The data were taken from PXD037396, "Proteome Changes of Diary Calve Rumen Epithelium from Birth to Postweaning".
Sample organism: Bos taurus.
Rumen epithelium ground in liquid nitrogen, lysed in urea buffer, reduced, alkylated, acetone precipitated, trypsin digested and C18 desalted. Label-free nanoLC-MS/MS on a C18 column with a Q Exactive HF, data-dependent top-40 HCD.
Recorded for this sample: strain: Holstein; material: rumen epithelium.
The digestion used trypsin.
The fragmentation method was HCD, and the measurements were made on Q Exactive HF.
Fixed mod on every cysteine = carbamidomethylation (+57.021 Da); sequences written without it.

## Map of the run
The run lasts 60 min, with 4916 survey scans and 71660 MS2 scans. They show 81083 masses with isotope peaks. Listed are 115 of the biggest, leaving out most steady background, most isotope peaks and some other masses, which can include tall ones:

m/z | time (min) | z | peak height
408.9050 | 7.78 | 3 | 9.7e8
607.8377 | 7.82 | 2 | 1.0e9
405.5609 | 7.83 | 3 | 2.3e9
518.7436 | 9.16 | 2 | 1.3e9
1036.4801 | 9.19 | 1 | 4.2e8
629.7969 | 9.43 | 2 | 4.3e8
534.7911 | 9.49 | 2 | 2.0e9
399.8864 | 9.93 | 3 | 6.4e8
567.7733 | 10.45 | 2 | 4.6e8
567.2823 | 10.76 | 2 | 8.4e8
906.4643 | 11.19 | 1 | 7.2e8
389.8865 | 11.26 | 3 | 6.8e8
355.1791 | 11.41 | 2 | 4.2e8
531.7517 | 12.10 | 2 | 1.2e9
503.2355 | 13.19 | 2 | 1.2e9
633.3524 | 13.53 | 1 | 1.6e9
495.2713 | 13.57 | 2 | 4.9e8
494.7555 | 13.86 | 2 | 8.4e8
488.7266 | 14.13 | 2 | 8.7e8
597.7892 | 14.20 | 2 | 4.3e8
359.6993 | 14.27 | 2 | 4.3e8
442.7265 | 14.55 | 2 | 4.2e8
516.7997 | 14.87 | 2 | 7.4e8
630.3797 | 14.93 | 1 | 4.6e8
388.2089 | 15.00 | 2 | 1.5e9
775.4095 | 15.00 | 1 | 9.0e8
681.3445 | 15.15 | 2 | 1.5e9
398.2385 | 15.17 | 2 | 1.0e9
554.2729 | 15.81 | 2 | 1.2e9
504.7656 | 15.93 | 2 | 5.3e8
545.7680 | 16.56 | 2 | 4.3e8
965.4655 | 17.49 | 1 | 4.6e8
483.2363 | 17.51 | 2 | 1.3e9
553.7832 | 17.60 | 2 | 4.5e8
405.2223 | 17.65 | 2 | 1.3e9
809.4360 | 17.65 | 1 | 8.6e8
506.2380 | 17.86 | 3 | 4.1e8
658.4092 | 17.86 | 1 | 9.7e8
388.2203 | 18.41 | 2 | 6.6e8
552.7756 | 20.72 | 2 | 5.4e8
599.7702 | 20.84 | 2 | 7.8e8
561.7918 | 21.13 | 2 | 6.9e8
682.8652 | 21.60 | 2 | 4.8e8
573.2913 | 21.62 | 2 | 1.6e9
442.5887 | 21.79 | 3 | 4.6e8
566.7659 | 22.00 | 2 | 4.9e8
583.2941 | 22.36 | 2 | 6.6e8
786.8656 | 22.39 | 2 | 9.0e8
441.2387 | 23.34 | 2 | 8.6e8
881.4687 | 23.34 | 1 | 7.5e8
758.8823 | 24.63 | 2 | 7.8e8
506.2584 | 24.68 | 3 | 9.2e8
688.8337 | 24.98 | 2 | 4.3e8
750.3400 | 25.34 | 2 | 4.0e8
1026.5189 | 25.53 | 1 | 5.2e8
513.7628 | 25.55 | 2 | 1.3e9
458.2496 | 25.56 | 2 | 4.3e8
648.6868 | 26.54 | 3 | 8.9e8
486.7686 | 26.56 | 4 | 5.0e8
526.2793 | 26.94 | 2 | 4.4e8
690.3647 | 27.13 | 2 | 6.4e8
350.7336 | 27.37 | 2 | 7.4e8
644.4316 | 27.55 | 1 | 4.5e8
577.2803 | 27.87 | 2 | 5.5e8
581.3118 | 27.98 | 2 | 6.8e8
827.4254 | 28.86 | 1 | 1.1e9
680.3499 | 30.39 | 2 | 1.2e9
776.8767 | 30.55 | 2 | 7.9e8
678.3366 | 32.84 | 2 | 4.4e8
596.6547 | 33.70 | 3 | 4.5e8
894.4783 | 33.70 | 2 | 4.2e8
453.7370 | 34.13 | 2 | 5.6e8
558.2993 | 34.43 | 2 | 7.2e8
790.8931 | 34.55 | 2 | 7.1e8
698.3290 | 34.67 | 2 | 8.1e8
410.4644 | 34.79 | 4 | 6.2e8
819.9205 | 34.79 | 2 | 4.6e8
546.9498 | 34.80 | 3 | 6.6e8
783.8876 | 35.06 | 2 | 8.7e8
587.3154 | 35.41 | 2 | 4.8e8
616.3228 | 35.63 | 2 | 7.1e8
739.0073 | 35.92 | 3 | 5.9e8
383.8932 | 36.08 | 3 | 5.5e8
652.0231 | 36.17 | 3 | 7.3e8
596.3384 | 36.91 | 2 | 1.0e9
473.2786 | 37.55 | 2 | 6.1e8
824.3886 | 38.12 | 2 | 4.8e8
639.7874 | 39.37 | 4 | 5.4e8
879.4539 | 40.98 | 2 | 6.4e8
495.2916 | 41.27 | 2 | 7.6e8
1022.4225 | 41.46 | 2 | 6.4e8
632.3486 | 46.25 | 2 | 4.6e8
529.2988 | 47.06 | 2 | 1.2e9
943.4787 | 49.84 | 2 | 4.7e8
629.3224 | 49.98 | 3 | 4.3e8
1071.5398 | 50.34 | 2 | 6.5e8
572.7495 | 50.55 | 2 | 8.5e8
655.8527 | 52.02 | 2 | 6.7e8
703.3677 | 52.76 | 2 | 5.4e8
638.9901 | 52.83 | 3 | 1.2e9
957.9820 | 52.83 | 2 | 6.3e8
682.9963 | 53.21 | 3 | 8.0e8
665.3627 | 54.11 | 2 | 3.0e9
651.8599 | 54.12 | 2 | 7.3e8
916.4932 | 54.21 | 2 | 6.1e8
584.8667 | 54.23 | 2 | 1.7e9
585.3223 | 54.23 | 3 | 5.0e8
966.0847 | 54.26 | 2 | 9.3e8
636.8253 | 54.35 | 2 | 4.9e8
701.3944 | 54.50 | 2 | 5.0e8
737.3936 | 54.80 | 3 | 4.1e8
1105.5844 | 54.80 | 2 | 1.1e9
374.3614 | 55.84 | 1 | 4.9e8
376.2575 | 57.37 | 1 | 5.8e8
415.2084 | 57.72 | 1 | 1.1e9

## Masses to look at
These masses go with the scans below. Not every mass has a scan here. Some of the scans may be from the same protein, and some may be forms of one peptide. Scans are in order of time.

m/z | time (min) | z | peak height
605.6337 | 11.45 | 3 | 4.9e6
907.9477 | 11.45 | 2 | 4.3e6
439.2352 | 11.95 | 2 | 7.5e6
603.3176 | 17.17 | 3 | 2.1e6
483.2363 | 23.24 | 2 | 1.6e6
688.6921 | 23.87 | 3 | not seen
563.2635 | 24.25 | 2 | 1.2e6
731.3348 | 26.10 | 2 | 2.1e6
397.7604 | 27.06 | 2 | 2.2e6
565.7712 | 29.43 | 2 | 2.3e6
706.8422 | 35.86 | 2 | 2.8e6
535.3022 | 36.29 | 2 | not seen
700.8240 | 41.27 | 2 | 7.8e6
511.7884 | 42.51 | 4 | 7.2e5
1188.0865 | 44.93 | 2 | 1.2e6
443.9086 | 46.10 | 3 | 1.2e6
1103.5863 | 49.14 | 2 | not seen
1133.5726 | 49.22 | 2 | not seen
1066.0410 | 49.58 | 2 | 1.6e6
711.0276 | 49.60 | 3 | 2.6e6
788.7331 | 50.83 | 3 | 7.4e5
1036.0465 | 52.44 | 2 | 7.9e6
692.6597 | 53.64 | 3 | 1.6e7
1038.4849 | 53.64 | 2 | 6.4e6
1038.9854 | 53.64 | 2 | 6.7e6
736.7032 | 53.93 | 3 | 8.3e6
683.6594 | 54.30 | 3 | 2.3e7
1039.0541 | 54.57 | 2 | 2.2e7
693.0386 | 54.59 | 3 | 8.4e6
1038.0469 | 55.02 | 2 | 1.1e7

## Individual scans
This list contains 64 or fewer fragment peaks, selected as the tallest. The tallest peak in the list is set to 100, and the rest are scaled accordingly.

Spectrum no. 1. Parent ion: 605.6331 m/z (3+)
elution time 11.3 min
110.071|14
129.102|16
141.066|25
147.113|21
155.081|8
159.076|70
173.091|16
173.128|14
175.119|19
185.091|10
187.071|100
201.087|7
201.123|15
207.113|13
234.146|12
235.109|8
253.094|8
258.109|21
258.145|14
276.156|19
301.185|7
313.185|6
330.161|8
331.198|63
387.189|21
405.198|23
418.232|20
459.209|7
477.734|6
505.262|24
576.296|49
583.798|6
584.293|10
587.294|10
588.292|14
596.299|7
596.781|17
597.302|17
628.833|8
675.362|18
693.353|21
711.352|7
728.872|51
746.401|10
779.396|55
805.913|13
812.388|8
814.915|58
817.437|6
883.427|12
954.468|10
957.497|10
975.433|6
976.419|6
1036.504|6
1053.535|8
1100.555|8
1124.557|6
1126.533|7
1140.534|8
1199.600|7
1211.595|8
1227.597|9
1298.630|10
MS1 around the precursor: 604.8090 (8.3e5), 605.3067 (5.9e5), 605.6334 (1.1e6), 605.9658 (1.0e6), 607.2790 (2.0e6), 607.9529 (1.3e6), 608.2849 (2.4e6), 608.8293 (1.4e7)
Interpreted peaks: 187.071 b2 | 159.076 a2 | 331.198 y3 | 814.915 y17^2+ | 779.396 y16^2+ | 728.872 y15^2+ | 576.296 y6 | 505.262 y5 | 258.109 b3 | 147.113 y1 | 693.353 y14^2+ | 418.232 y4 | 675.362 y7 | 129.102 y1-H2O | 173.091 internal-AT | 258.145 internal-VAS | 805.913 y17-H2O^2+ | 234.146 y2 | 746.401 y8 | 185.091 internal-SP | 155.081 internal-PG | 1140.534 b12 | 1100.555 y12 | 812.388 b8 | 628.833 y13^2+ | 201.087 internal-EA | 313.185 y3-H2O | 817.437 y9
ID: GEATAERPGEAAVASSPSK, 99%
Source protein: Myristoylated alanine-rich C-kinase substrate (MARCKS, P12624)

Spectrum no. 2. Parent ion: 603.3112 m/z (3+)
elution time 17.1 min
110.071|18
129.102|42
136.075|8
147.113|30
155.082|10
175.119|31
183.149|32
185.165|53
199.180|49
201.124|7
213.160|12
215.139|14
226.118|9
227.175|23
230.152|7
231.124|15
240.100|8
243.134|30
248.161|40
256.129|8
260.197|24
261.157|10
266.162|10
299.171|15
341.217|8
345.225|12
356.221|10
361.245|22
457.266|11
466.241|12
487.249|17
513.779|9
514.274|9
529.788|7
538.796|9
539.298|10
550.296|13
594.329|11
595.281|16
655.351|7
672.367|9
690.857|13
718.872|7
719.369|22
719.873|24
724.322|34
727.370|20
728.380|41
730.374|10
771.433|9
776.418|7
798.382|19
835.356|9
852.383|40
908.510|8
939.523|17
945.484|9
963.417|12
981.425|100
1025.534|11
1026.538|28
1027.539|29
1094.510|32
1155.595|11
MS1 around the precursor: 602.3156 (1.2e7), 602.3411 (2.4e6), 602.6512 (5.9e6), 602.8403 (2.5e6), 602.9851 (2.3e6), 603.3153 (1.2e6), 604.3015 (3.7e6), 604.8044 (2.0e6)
Interpreted peaks: 185.165 a2 | 129.102 y1-H2O | 147.113 y1 | 798.382 y15^2+ | 110.071 Imm-H | 487.249 y4 | 299.171 y5-H2O^2+ | 213.160 b2 | 261.157 y2 | 771.433 y7 | 672.367 y6 | 908.510 y8 | 655.351 y6-NH3
ID: LVDGDTEGLHVGKPENK, 90%
Source protein: Short/branched chain specific acyl-CoA dehydrogenase, mitochondrial (ACADSB, Q5EAD4)

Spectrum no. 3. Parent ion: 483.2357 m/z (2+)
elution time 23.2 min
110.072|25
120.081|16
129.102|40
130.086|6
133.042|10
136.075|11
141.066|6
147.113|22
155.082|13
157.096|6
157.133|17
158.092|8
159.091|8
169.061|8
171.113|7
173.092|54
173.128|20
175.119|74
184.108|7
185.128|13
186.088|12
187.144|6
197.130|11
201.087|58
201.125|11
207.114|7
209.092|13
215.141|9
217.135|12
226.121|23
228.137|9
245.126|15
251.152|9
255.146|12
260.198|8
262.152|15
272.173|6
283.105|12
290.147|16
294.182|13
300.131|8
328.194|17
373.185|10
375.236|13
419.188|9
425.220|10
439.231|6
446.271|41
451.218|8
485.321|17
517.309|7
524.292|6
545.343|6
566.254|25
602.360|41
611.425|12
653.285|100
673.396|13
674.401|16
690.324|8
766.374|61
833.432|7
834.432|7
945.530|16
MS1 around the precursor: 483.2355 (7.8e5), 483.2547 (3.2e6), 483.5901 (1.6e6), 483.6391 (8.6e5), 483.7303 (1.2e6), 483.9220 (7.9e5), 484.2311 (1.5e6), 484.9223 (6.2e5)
Interpreted peaks: no assignments
ID: no peptide assigned

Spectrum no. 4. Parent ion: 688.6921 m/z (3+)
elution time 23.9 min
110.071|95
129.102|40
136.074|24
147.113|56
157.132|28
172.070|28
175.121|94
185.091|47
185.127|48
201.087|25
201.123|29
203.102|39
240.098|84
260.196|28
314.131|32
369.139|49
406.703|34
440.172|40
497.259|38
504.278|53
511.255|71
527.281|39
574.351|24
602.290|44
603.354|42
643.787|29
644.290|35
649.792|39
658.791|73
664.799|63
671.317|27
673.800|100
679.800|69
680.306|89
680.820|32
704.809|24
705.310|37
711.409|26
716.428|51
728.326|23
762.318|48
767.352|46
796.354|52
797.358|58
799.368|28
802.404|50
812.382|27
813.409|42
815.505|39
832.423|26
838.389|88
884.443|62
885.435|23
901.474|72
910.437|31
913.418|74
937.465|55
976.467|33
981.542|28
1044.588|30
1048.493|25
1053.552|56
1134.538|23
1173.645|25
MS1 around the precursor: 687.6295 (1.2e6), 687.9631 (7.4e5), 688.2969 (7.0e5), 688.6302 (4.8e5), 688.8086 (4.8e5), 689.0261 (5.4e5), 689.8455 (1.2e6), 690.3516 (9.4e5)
Interpreted peaks: 110.071 Imm-H | 913.418 b8 | 901.474 y18-H2O^2+ | 147.113 y1 | 129.102 y1-H2O | 201.123 b3^2+ | 260.196 y2 | 799.368 b7 | 981.542 y10 | 711.409 y7 | 832.423 y17^2+ | 574.351 y6 | 728.326 b6
ID: IMRPDDANVAGNVHGGTVLK, 90%
Source protein: palmitoyl-CoA hydrolase (ACOT7, A0AAA9SWP3)

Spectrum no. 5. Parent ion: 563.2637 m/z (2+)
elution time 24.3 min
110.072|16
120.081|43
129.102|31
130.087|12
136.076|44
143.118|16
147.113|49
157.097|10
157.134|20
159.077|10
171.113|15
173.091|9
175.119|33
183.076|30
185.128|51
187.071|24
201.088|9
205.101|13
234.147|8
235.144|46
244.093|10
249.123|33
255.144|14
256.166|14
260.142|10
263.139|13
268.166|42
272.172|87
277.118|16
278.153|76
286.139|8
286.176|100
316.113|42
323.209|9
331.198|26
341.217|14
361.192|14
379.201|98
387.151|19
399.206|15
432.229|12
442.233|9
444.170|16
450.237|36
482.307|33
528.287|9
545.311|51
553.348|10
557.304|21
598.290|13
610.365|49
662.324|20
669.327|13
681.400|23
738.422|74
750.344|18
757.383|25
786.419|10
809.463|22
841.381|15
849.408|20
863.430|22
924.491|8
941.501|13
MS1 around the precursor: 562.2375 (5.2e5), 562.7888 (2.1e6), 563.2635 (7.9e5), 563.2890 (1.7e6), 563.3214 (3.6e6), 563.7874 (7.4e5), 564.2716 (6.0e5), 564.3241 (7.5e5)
Interpreted peaks: 147.113 y1 | 120.081 Imm-F | 249.123 a2 | 129.102 y1-H2O | 331.198 y3 | 849.408 y8 | 277.118 b2 | 130.087 y1-NH3 | 442.233 y4-NH3 | 234.147 y2
ID: FEAGDFQPSK, 90%
Source protein: Cytochrome c oxidase assembly factor 6 homolog (COA6, Q2M2S5)

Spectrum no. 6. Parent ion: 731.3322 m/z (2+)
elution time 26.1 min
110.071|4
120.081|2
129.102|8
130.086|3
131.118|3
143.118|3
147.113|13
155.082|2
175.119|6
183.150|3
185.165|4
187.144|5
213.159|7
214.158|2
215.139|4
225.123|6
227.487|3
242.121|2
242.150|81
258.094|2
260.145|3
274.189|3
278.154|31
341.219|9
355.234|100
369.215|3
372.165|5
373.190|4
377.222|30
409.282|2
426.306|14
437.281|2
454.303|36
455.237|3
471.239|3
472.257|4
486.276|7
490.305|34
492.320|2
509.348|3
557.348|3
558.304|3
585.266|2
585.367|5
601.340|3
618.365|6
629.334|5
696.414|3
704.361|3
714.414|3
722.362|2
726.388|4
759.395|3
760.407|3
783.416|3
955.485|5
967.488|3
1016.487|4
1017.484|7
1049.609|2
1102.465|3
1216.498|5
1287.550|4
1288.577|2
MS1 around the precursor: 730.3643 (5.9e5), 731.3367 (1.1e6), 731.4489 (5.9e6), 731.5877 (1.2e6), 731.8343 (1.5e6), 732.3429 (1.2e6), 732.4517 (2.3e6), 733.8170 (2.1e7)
Interpreted peaks: no assignments
ID: unassigned

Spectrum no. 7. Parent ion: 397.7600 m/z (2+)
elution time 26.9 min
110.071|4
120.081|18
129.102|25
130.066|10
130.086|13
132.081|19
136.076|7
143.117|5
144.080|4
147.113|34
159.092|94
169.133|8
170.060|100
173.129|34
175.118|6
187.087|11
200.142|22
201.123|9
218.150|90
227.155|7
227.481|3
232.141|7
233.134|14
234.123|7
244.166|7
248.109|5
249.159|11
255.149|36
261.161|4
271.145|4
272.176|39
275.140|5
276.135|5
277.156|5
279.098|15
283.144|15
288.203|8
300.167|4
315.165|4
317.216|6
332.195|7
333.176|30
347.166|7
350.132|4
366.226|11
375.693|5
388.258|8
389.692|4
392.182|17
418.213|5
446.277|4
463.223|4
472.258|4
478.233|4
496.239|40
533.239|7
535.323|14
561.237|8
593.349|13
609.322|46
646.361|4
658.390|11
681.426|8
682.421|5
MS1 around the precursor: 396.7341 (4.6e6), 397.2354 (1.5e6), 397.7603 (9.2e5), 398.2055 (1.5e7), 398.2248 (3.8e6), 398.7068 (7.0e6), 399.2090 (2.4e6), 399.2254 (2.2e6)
Interpreted peaks: 147.113 y1 | 129.102 y1-H2O | 200.142 a3 | 130.086 y1-NH3 | 681.426 y7 | 244.166 y2 | 227.155 y4-NH3^2+ | 143.117 a2
ID: IGGPLLPK, 90%
Source protein: Peptidase inhibitor 3, skin-derived (SKALP) (PI3, F6QLE3)

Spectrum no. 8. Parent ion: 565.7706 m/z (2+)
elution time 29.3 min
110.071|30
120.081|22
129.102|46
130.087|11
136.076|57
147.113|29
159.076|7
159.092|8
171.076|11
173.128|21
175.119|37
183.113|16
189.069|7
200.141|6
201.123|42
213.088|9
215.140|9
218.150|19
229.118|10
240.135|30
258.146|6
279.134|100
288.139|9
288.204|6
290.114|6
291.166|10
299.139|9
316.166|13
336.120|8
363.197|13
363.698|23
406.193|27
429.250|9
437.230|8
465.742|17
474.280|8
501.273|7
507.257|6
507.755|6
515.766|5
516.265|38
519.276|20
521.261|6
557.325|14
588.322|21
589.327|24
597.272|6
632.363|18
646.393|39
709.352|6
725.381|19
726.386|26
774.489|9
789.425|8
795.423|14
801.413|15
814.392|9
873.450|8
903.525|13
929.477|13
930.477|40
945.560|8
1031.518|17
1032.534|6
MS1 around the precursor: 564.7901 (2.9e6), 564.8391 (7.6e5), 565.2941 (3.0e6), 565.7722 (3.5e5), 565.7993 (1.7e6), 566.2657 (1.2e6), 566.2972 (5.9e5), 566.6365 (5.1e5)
Interpreted peaks: 136.076 Imm-Y | 129.102 y1-H2O | 147.113 y1 | 406.193 y4 | 519.276 y5 | 632.363 y6 | 795.423 y7 | 130.087 y1-NH3 | 291.166 y3 | 336.120 b3 | 501.273 y5-H2O
ID: GDYYIIN[Deamidated]GSK, 99%
Source protein: Short/branched chain specific acyl-CoA dehydrogenase, mitochondrial (ACADSB, Q5EAD4)

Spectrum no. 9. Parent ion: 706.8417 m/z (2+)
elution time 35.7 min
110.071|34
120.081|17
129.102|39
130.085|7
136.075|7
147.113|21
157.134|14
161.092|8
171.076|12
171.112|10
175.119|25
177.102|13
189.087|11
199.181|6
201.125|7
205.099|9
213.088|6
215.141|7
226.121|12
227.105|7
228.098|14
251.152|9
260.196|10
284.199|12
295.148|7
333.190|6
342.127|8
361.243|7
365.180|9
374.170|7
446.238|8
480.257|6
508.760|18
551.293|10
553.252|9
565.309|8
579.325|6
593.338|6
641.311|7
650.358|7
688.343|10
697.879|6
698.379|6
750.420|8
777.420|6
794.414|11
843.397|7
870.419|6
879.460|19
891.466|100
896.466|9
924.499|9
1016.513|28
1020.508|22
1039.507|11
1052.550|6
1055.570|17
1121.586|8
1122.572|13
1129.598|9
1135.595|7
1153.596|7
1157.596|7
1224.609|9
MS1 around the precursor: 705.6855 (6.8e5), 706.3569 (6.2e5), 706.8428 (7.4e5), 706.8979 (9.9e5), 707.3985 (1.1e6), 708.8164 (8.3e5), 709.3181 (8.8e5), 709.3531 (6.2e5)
Interpreted peaks: 891.466 y7 | 175.119 y1 | 1020.508 y8 | 120.081 Imm-F | 228.098 b3-H2O | 171.076 b2-H2O | 794.414 y6 | 189.087 b2 | 1224.609 y10 | 161.092 a2 | 446.238 y7^2+ | 374.170 internal-FEP | 136.075 Imm-Y | 579.325 y4
ID: STGFEPSQYLQR, 99%
Source protein: Carnitine O-palmitoyltransferase 2, mitochondrial (CPT2, Q2KJB7)

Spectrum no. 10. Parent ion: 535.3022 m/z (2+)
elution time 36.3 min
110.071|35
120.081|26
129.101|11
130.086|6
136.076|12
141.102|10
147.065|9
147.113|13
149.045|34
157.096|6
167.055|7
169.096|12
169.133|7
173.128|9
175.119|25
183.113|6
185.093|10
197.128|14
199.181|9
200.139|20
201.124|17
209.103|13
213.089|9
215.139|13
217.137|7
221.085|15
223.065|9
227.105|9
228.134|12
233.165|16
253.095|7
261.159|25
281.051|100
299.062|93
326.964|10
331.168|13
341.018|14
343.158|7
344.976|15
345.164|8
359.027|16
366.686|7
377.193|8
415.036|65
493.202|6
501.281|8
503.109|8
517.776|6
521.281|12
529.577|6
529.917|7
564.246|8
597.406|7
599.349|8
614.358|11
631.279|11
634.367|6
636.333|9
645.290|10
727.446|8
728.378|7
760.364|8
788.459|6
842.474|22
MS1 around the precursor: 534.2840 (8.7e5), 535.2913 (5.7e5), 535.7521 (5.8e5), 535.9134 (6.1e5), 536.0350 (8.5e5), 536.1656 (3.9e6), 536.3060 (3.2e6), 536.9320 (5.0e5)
Interpreted peaks: 175.119 y1 | 842.474 y8 | 200.139 a2 | 228.134 b2 | 614.358 y6 | 727.446 y7 | 501.281 y5 | 343.158 b3
ID: NLDLLSPAAR, 90%
Source protein: Prominin 2 (PROM2, E1BM92)

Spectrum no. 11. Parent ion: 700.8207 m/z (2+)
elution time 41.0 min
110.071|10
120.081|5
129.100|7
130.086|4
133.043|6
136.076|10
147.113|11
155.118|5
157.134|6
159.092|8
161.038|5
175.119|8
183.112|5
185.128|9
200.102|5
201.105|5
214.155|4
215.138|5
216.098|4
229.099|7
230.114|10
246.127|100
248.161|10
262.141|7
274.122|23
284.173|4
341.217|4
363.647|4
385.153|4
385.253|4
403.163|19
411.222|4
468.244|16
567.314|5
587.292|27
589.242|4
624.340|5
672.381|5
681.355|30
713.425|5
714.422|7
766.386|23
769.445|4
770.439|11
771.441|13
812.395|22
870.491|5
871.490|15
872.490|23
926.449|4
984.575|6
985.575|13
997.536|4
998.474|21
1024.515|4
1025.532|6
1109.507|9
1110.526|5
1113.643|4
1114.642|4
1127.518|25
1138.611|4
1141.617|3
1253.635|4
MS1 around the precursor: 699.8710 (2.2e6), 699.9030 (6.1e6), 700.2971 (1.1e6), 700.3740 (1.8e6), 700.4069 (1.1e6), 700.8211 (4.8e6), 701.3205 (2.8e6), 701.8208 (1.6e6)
Interpreted peaks: 246.127 a2 | 681.355 y7 | 1127.518 y10 | 274.122 b2 | 812.395 y8 | 998.474 y9 | 403.163 b3 | 468.244 y4 | 147.113 y1 | 136.076 Imm-Y | 248.161 y2 | 1109.507 y10-H2O | 159.092 Imm-W | 129.100 y1-H2O | 133.043 a1 | 624.340 y6 | 567.314 y5 | 411.222 y3 | 589.242 b4 | 385.153 b3-H2O | 130.086 y1-NH3
ID: CIEWMGGVGYTK, 99%
Source protein: Short/branched chain specific acyl-CoA dehydrogenase, mitochondrial (ACADSB, Q5EAD4)

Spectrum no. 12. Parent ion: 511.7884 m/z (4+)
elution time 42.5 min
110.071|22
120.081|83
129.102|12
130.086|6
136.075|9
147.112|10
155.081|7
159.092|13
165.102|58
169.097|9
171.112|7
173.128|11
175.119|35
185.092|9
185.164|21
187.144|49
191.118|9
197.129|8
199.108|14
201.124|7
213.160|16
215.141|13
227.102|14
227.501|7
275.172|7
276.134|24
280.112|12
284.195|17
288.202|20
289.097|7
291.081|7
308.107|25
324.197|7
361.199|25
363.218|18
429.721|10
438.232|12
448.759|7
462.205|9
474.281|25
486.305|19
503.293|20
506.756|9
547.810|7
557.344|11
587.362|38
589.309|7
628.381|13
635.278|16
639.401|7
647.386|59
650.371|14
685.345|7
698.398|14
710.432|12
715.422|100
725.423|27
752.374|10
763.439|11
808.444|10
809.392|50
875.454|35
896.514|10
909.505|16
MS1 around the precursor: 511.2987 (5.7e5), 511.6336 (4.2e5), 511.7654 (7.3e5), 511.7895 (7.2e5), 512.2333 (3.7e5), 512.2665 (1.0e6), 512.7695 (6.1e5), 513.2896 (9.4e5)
Interpreted peaks: 175.119 y1 | 110.071 Imm-H | 288.202 y2 | 159.092 Imm-W | 710.432 y6 | 173.128 a2 | 896.514 y7 | 201.124 b2 | 639.401 y5 | 448.759 y7^2+ | 547.810 y9^2+
ID: VTHLKEELPTWATHILR, 90%
Source protein: Prominin 2 (PROM2, E1BM92)

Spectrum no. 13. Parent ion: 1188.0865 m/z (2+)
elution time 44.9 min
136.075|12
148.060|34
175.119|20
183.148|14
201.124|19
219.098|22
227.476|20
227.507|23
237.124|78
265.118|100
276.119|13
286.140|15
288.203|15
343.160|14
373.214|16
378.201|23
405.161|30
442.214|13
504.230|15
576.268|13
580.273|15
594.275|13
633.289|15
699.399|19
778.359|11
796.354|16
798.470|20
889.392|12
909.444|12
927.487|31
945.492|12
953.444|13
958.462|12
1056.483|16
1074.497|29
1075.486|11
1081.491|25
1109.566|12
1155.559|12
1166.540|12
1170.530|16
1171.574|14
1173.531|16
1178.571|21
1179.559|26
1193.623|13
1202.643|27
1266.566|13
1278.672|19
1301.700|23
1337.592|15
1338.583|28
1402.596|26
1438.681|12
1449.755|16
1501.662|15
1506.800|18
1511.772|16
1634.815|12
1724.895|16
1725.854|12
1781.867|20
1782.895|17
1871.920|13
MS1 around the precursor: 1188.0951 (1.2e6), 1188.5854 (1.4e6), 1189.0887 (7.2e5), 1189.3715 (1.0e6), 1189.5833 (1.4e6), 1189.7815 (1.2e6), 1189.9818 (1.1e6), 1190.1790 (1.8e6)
Interpreted peaks: 265.118 b2 | 237.124 a2 | 148.060 y1 | 927.487 b17-H2O^2+ | 405.161 y4 | 1074.497 b9 | 1202.643 y12 | 1179.559 precursor-NH3^2+ | 378.201 b3 | 1301.700 y13 | 219.098 y2 | 1781.867 y17 | 201.124 internal-LS | 1782.895 b16-H2O | 1056.483 b9-H2O | 1511.772 b13 | 1724.895 y16 | 1173.531 b10 | 633.289 b6-H2O | 504.230 y5 | 286.140 internal-VEG | 576.268 b5-H2O | 594.275 b5 | 276.119 y3 | 1871.920 b17 | 136.075 Imm-Y
ID: TYLSEGPYYVKPISTTAVEGAE, 99%
Source protein: 26S proteasome non-ATPase regulatory subunit 5 (PSMD5, Q0P5A6)

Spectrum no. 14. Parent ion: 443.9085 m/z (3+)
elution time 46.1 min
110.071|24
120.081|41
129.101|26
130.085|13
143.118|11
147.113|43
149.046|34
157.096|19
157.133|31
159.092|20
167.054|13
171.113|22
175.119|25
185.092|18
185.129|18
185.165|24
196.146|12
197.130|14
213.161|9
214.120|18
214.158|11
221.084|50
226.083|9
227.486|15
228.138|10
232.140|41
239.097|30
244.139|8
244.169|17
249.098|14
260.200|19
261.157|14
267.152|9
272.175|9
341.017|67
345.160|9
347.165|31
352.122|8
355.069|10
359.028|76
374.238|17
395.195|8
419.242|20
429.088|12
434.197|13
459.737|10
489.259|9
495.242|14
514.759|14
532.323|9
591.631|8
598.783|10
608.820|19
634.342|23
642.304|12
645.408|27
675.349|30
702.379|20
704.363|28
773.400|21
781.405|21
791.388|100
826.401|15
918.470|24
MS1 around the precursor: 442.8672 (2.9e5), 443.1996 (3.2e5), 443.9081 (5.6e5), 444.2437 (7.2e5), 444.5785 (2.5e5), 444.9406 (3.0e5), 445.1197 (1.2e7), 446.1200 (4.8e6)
Interpreted peaks: 147.113 y1 | 120.081 Imm-F | 157.133 a2 | 129.101 y1-H2O | 110.071 Imm-H | 918.470 y7 | 634.342 y5 | 781.405 y6 | 159.092 Imm-W | 260.200 y2 | 608.820 y10^2+ | 185.129 b2 | 130.085 y1-NH3 | 459.737 y7^2+
ID: IAVQHFWGMLK, 99%
Source protein: Methionine--tRNA ligase, mitochondrial (MARS2, A6H7E1)

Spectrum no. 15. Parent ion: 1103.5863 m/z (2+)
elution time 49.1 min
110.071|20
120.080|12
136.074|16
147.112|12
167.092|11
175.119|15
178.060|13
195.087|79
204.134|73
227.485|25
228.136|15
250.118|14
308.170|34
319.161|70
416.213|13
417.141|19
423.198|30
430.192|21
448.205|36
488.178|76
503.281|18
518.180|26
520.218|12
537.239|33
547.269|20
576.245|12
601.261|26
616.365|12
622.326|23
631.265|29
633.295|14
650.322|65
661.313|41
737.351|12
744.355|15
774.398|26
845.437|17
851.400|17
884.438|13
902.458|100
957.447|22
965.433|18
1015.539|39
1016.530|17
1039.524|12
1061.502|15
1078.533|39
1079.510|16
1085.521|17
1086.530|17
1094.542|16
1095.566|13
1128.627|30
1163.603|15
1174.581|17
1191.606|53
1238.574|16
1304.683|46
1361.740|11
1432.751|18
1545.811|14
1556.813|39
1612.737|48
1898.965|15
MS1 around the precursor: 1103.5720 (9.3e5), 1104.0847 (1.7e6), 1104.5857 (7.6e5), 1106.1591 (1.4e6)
Interpreted peaks: 902.458 y9 | 195.087 b2 | 204.134 y2 | 319.161 y3 | 650.322 b6 | 1191.606 b11 | 1304.683 b12 | 661.313 y6 | 1078.533 b10 | 1015.539 y10 | 1556.813 y15 | 448.205 y4 | 308.170 b3 | 537.239 b5 | 1128.627 y11 | 423.198 b4 | 774.398 y7 | 622.326 a6 | 430.192 y4-H2O | 547.269 y5 | 110.071 Imm-H | 1432.751 b14 | 965.433 b9 | 845.437 y8 | 1174.581 b11-NH3 | 851.400 b8 | 228.136 internal-NI | 1061.502 b10-NH3 | 1898.965 y18 | 1545.811 b15 | 633.295 b6-NH3 | 884.438 y9-H2O | 520.218 b5-NH3 | 147.112 y1 | 737.351 b7 | 167.092 a2
ID: GHLDNISNNLLIGAINVEN[Deamidated]GK, 90%
Source protein: Aconitate hydratase, mitochondrial (ACO2, P20004)

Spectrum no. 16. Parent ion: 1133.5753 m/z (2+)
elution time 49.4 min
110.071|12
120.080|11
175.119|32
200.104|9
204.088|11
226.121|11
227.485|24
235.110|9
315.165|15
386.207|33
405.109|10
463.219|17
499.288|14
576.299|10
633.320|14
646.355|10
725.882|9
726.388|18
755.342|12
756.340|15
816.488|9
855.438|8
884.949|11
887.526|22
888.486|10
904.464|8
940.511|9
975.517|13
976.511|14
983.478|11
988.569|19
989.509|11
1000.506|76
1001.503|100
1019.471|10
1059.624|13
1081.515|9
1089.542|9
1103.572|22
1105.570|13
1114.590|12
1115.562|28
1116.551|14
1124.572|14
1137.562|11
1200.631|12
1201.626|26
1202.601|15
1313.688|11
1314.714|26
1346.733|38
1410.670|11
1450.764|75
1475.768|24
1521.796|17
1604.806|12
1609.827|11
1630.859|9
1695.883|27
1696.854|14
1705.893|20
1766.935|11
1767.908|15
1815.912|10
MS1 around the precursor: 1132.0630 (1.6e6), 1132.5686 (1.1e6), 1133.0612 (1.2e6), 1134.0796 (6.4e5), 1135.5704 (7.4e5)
Interpreted peaks: 1450.764 y13 | 386.207 b4 | 175.119 y1 | 1695.883 y16 | 1103.572 y10 | 726.388 b8-H2O | 1521.796 y14 | 315.165 b3 | 1124.572 precursor-NH3^2+ | 976.511 y9 isotope | 499.288 b5 | 975.517 y9 | 110.071 Imm-H | 1766.935 y17 | 646.355 y6 | 888.486 y8 | 725.882 y13^2+ | 940.511 y18^2+
ID: SVQALASSAPHLQSEISGVLDR via the M+1 peak, 45%
Source protein: Prominin 2 (PROM2, E1BM92), if the peptide is right

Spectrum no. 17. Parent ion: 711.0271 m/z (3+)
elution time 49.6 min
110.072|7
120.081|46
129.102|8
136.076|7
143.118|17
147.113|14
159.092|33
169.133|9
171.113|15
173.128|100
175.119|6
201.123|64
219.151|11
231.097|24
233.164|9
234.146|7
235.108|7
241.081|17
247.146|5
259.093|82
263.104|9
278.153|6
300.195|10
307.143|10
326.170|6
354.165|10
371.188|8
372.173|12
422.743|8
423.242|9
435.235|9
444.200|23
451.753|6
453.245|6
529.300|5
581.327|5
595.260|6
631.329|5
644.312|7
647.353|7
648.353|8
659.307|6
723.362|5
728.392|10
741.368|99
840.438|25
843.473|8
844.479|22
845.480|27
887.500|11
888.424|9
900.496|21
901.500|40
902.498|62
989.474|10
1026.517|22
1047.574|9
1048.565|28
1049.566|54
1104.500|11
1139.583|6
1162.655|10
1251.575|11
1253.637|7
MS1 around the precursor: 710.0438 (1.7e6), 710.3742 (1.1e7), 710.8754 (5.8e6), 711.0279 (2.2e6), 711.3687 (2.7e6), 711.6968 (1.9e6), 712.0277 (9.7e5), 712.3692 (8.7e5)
Interpreted peaks: 173.128 a2 | 741.368 y6 | 201.123 b2 | 120.081 Imm-F | 159.092 Imm-W | 840.438 y7 | 444.200 y3 | 1026.517 y8 | 147.113 y1 | 307.143 y2 | 300.195 b3 | 263.104 internal-FD | 435.235 internal-PSIH | 371.188 y6^2+ | 129.102 y1-H2O | 110.072 Imm-H | 1253.637 y10 | 235.108 internal-FD-CO | 644.312 y5 | 1139.583 y9 | 595.260 internal-PSIHC | 723.362 y6-H2O
ID: TVVFDTGSANLWVPSIHCK, 99%
Source protein: Cathepsin D (CTSD, P80209)

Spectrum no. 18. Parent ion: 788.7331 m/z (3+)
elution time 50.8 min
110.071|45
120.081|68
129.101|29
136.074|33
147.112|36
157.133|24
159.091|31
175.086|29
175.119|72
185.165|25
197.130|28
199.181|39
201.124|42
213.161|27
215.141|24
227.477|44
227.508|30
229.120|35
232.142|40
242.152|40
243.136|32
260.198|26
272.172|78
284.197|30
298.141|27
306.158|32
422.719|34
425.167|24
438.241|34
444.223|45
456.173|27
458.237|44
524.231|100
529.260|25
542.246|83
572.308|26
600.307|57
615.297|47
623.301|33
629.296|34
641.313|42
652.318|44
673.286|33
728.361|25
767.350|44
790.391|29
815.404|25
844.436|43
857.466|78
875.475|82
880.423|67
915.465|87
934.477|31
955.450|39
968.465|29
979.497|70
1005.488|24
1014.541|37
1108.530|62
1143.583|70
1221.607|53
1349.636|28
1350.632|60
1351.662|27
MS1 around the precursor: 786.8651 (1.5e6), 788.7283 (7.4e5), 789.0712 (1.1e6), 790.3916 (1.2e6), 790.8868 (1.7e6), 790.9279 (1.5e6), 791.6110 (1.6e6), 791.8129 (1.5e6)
Interpreted peaks: 915.465 b8 | 272.172 y2 | 175.119 y1 | 979.497 y8 | 1143.583 b10 | 120.081 Imm-F | 880.423 y7 | 1108.530 y9 | 600.307 b5 | 1221.607 y10 | 110.071 Imm-H | 458.237 b8^2+ | 652.318 y5 | 767.350 y6 | 844.436 b7 | 1014.541 b9 | 422.719 b7^2+
ID: RDVQTPFAVELEVLDNHEPR, 99%
Source protein: ACOT2 protein (ACOT2, A6QQA9)

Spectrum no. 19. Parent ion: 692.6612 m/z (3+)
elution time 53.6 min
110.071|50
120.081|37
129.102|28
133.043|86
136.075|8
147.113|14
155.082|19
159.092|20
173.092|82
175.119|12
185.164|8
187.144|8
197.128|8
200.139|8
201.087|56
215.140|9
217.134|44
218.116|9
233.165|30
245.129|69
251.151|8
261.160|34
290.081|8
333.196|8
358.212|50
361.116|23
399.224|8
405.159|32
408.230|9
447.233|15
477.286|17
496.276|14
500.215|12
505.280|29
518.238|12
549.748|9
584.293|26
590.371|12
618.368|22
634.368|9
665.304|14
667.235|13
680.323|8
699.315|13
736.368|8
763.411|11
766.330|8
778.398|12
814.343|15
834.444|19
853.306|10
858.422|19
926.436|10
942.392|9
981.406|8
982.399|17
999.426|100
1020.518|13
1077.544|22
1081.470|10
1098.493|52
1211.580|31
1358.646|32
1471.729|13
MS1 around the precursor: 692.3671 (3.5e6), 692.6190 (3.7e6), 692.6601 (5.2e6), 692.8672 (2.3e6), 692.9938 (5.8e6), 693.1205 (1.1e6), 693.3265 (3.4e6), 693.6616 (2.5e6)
Interpreted peaks: 999.426 y8 | 133.043 Imm-C(cam) | 173.092 a2 | 245.129 internal-PF | 201.087 b2 | 1098.493 y9 | 358.212 internal-PFL | 110.071 Imm-H | 217.134 internal-PF-CO | 120.081 Imm-F | 261.160 internal-FL | 1358.646 y11 | 405.159 internal-CPF | 1211.580 y10 | 233.165 internal-FL-CO | 505.280 internal-PFLF | 129.102 y1-H2O | 584.293 y4 | 361.116 b3 | 618.368 internal-PFLFL | 1077.544 b9 | 159.092 Imm-W | 858.422 y14^2+ | 982.399 y8-NH3 | 447.233 y3 | 814.343 y6 | 147.113 y1 | 1471.729 y12 | 699.315 y5 | 518.238 internal-CPFL | 500.215 y8^2+ | 1081.470 y9-NH3 | 408.230 internal-FLF | 942.392 y7 | 549.748 y9^2+ | 981.406 y8-H2O | 290.081 internal-EC | 736.368 y12^2+ | 333.196 y2
ID: AECPFLFLVGQDDHNWK, 99%
Source protein: ACOT2 protein (ACOT2, A6QQA9)
Probably mixed in: KATAAVIFLHGLGDTGHGWAEAFAGIR (4+), giving 175.119 y1 | 200.139 b2 | 634.368 y6 | 763.411 y7 | 834.444 y8 | 1020.518 y9

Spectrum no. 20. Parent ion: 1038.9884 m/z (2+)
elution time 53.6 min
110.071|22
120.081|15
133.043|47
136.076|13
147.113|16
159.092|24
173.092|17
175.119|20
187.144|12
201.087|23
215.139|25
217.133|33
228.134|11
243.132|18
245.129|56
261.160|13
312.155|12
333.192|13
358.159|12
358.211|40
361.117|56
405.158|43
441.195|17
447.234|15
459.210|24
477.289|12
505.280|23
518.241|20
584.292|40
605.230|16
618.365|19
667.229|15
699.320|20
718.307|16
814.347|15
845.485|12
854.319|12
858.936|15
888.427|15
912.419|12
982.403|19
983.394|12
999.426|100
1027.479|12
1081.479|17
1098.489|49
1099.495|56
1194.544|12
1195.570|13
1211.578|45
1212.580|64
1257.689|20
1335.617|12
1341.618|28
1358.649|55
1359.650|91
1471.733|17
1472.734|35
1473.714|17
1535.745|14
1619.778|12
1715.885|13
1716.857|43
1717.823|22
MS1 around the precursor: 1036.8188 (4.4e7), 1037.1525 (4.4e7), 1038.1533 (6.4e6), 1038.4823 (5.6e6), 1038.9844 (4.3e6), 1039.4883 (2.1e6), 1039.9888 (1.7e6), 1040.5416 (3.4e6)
Interpreted peaks: 999.426 y8 | 1359.650 b12-H2O | 1212.580 y10 isotope | 245.129 internal-PF | 1099.495 y9 isotope | 361.117 b3 | 1358.649 y11 | 1098.489 y9 | 133.043 Imm-C(cam) | 1211.578 y10 | 405.158 internal-CPF | 358.211 internal-PFL | 584.292 y4 | 1472.734 y12 isotope | 217.133 internal-PF-CO | 1341.618 y11-NH3 | 159.092 Imm-W | 201.087 b2 | 505.280 internal-PFLF | 110.071 Imm-H | 699.320 y5 | 518.241 internal-CPFL | 618.365 internal-PFLFL | 982.403 y8-NH3 | 1471.733 y12 | 173.092 a2 | 147.113 y1 | 814.347 y6 | 120.081 Imm-F | 447.234 y3 | 333.192 y2 | 261.160 internal-FL | 1194.544 y10-NH3
ID: AECPFLFLVGQDDHNWK via the M+1 peak, 99%
Source protein: ACOT2 protein (ACOT2, A6QQA9)

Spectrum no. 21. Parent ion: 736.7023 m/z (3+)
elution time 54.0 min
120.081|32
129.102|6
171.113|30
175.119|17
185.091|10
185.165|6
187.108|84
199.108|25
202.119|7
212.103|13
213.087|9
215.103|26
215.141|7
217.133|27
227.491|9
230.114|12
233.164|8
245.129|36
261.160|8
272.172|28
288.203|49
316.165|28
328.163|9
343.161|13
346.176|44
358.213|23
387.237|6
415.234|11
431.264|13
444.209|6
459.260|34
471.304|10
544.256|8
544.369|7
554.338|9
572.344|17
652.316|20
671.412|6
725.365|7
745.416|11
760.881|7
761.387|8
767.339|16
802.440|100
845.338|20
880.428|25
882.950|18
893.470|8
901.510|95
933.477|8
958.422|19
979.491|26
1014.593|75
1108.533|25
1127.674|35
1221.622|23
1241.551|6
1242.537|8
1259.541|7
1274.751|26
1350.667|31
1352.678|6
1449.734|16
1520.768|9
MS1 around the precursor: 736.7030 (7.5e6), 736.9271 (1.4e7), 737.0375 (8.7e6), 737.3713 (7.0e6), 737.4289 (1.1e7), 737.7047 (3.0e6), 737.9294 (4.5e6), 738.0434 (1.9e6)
Compared with scan 18, this peptide measures about 156.09 Da lighter. The peaks in common include that scan's y1, y2, y5, y6, y7, y8, y9 and y10. Shifted by that mass: that scan's b5 to 444.209 (b4 here).
Interpreted peaks: 187.108 a2 | 120.081 Imm-F | 1350.667 y11 | 272.172 y2 | 316.165 internal-PFA | 979.491 y8 | 215.103 b2 | 1108.533 y9 | 880.428 y7 | 1221.622 y10 | 652.316 y5 | 882.950 y15^2+ | 175.119 y1 | 767.339 y6 | 1449.734 y12 | 343.161 b3 | 415.234 internal-PFAV | 1520.768 y13 | 761.387 y13^2+ isotope | 933.477 y16^2+ | 760.881 y13^2+ | 725.365 y12^2+ | 444.209 b4
ID: DVQTPFAVELEVLDNHEPR, 99%
Source protein: ACOT2 protein (ACOT2, A6QQA9)
Probably mixed in: TPFLLVGTQIDLR (2+), giving 199.108 b2 | 288.203 y2 | 346.176 b3 | 459.260 b4 | 572.344 b5 | 671.412 b6 | 745.416 y6 | 802.440 y7 | 901.510 y8 | 1014.593 y9 | 1127.674 y10 | 1274.751 y11

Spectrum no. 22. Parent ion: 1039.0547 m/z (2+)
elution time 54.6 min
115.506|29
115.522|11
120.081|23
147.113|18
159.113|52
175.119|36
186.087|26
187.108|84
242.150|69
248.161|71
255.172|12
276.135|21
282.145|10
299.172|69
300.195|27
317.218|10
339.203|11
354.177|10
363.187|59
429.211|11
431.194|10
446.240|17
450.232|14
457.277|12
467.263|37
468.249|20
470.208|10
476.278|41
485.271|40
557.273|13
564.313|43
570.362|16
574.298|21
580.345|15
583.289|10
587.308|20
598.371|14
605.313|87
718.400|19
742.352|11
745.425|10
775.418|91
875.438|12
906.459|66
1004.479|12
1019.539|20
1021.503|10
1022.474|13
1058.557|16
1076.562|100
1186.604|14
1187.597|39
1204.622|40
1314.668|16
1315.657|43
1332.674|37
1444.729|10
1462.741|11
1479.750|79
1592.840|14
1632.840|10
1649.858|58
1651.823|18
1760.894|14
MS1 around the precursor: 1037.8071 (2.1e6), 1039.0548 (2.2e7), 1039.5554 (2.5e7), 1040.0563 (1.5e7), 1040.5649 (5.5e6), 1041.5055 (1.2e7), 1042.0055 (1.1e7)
Interpreted peaks: 1076.562 y10 | 775.418 y7 | 605.313 y5 | 187.108 b2 | 1479.750 y13 | 248.161 y2 | 299.172 internal-IQG | 242.150 internal-IQ | 906.459 y8 | 363.187 y3 | 1649.858 y15 | 159.113 a2 | 1315.657 y12-NH3 | 476.278 y4 | 1204.622 y11 | 485.271 b5 | 1187.597 y11-NH3 | 467.263 b5-H2O | 1332.674 y12 | 300.195 b3 | 186.087 internal-QG | 120.081 Imm-F | 276.135 internal-FQ | 1019.539 y9 | 587.308 y5-H2O | 468.249 b5-NH3 | 718.400 y6 | 147.113 y1 | 446.240 internal-QGLF | 1314.668 y12-H2O | 1058.557 b10 | 580.345 b6-H2O | 1760.894 y16-NH3 | 1186.604 y11-H2O | 1592.840 y14 | 457.277 a5 | 1462.741 y13-NH3 | 745.425 b7 | 1632.840 y15-NH3 | 431.194 internal-MGIE
ID: SVIQGLFQQGLMGIEIDTK, 99%
Source protein: Short/branched chain specific acyl-CoA dehydrogenase, mitochondrial (ACADSB, Q5EAD4)

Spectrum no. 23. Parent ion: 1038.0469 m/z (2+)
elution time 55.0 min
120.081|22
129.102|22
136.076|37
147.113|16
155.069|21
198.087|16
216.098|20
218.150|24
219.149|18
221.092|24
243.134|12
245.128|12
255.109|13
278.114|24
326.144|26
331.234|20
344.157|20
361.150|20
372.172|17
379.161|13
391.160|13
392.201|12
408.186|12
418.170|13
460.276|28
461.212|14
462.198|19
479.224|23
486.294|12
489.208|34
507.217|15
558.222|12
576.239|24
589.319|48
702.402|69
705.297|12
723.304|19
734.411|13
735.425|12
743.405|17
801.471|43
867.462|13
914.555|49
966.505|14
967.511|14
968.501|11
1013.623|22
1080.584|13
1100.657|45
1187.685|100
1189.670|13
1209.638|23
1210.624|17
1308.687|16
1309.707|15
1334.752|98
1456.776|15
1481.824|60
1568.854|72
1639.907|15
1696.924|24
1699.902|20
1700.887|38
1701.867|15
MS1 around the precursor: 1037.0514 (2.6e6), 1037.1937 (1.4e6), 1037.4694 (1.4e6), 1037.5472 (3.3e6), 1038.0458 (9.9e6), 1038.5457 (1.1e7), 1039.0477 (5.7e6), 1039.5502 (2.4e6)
Interpreted peaks: 1187.685 y11 | 1334.752 y12 | 1568.854 y14 | 702.402 y6 | 1481.824 y13 | 914.555 y8 | 589.319 y5 | 1100.657 y10 | 801.471 y7 | 136.076 Imm-Y | 489.208 b6-H2O | 460.276 y4 | 221.092 b2 | 1696.924 y16 | 278.114 b3 | 218.150 y2 | 576.239 b7-H2O | 479.224 a6 | 1013.623 y9 | 129.102 y1-H2O | 120.081 Imm-F | 361.150 b4-H2O | 216.098 internal-GGT | 331.234 y3 | 723.304 b8-H2O | 147.113 y1 | 198.087 internal-GGT-H2O | 507.217 b6 | 1639.907 y15 | 379.161 b4 | 418.170 b5-H2O | 243.134 internal-IE
ID: YGGTGASFFSSVLVIEELAK, 90%
Source protein: Short/branched chain specific acyl-CoA dehydrogenase, mitochondrial (ACADSB, Q5EAD4)

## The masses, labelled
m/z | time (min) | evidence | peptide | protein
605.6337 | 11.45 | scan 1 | GEATAERPGEAAVASSPSK | MARCKS
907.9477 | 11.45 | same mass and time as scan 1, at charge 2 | GEATAERPGEAAVASSPSK | MARCKS
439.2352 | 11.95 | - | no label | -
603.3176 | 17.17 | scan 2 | LVDGDTEGLHVGKPENK | ACADSB
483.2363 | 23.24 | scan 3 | no label | -
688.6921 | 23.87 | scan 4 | IMRPDDANVAGNVHGGTVLK | ACOT7
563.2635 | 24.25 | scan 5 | FEAGDFQPSK | COA6
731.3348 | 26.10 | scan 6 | no label | -
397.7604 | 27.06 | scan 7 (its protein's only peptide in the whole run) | IGGPLLPK | PI3 (rests on one peptide)
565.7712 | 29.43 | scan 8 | GDYYIIN[Deamidated]GSK | ACADSB
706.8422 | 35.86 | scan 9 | STGFEPSQYLQR | CPT2
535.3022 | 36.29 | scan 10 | NLDLLSPAAR | PROM2
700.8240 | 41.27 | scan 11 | CIEWMGGVGYTK | ACADSB
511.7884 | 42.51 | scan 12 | VTHLKEELPTWATHILR | PROM2
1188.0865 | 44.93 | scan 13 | TYLSEGPYYVKPISTTAVEGAE | PSMD5
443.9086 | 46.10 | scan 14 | IAVQHFWGMLK | MARS2
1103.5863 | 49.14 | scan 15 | GHLDNISNNLLIGAINVEN[Deamidated]GK | ACO2
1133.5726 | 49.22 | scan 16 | SVQALASSAPHLQSEISGVLDR via the M+1 peak (only a guess) | PROM2, if the peptide is right
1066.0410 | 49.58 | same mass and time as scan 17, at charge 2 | TVVFDTGSANLWVPSIHCK | CTSD
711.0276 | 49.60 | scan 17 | TVVFDTGSANLWVPSIHCK | CTSD
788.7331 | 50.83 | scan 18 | RDVQTPFAVELEVLDNHEPR | ACOT2
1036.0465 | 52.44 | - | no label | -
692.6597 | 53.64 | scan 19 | AECPFLFLVGQDDHNWK | ACOT2
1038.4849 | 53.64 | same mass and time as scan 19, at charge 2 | AECPFLFLVGQDDHNWK | ACOT2
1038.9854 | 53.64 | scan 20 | AECPFLFLVGQDDHNWK via the M+1 peak | ACOT2
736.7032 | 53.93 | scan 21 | DVQTPFAVELEVLDNHEPR | ACOT2
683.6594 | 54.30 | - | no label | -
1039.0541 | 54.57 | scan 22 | SVIQGLFQQGLMGIEIDTK | ACADSB
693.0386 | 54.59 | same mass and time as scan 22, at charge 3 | SVIQGLFQQGLMGIEIDTK | ACADSB
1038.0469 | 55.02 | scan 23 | YGGTGASFFSSVLVIEELAK | ACADSB

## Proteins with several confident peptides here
- Scans 2, 8, 11, 22 and 23: 5 peptides of Short/branched chain specific acyl-CoA dehydrogenase, mitochondrial (ACADSB, Q5EAD4). These scans cover residues 92-130, 196-205, 236-252 and 385-396 of its 432 residues.
- Scans 10 and 12: 2 peptides of Prominin 2 (PROM2, E1BM92). These scans cover residues 593-602 and 707-723 of its 833 residues. Scan 16 may belong here too.
- Scans 18, 19, 20 and 21: 3 peptides of ACOT2 protein (ACOT2, A6QQA9). These scans cover residues 139-158 and 357-373 of its 464 residues.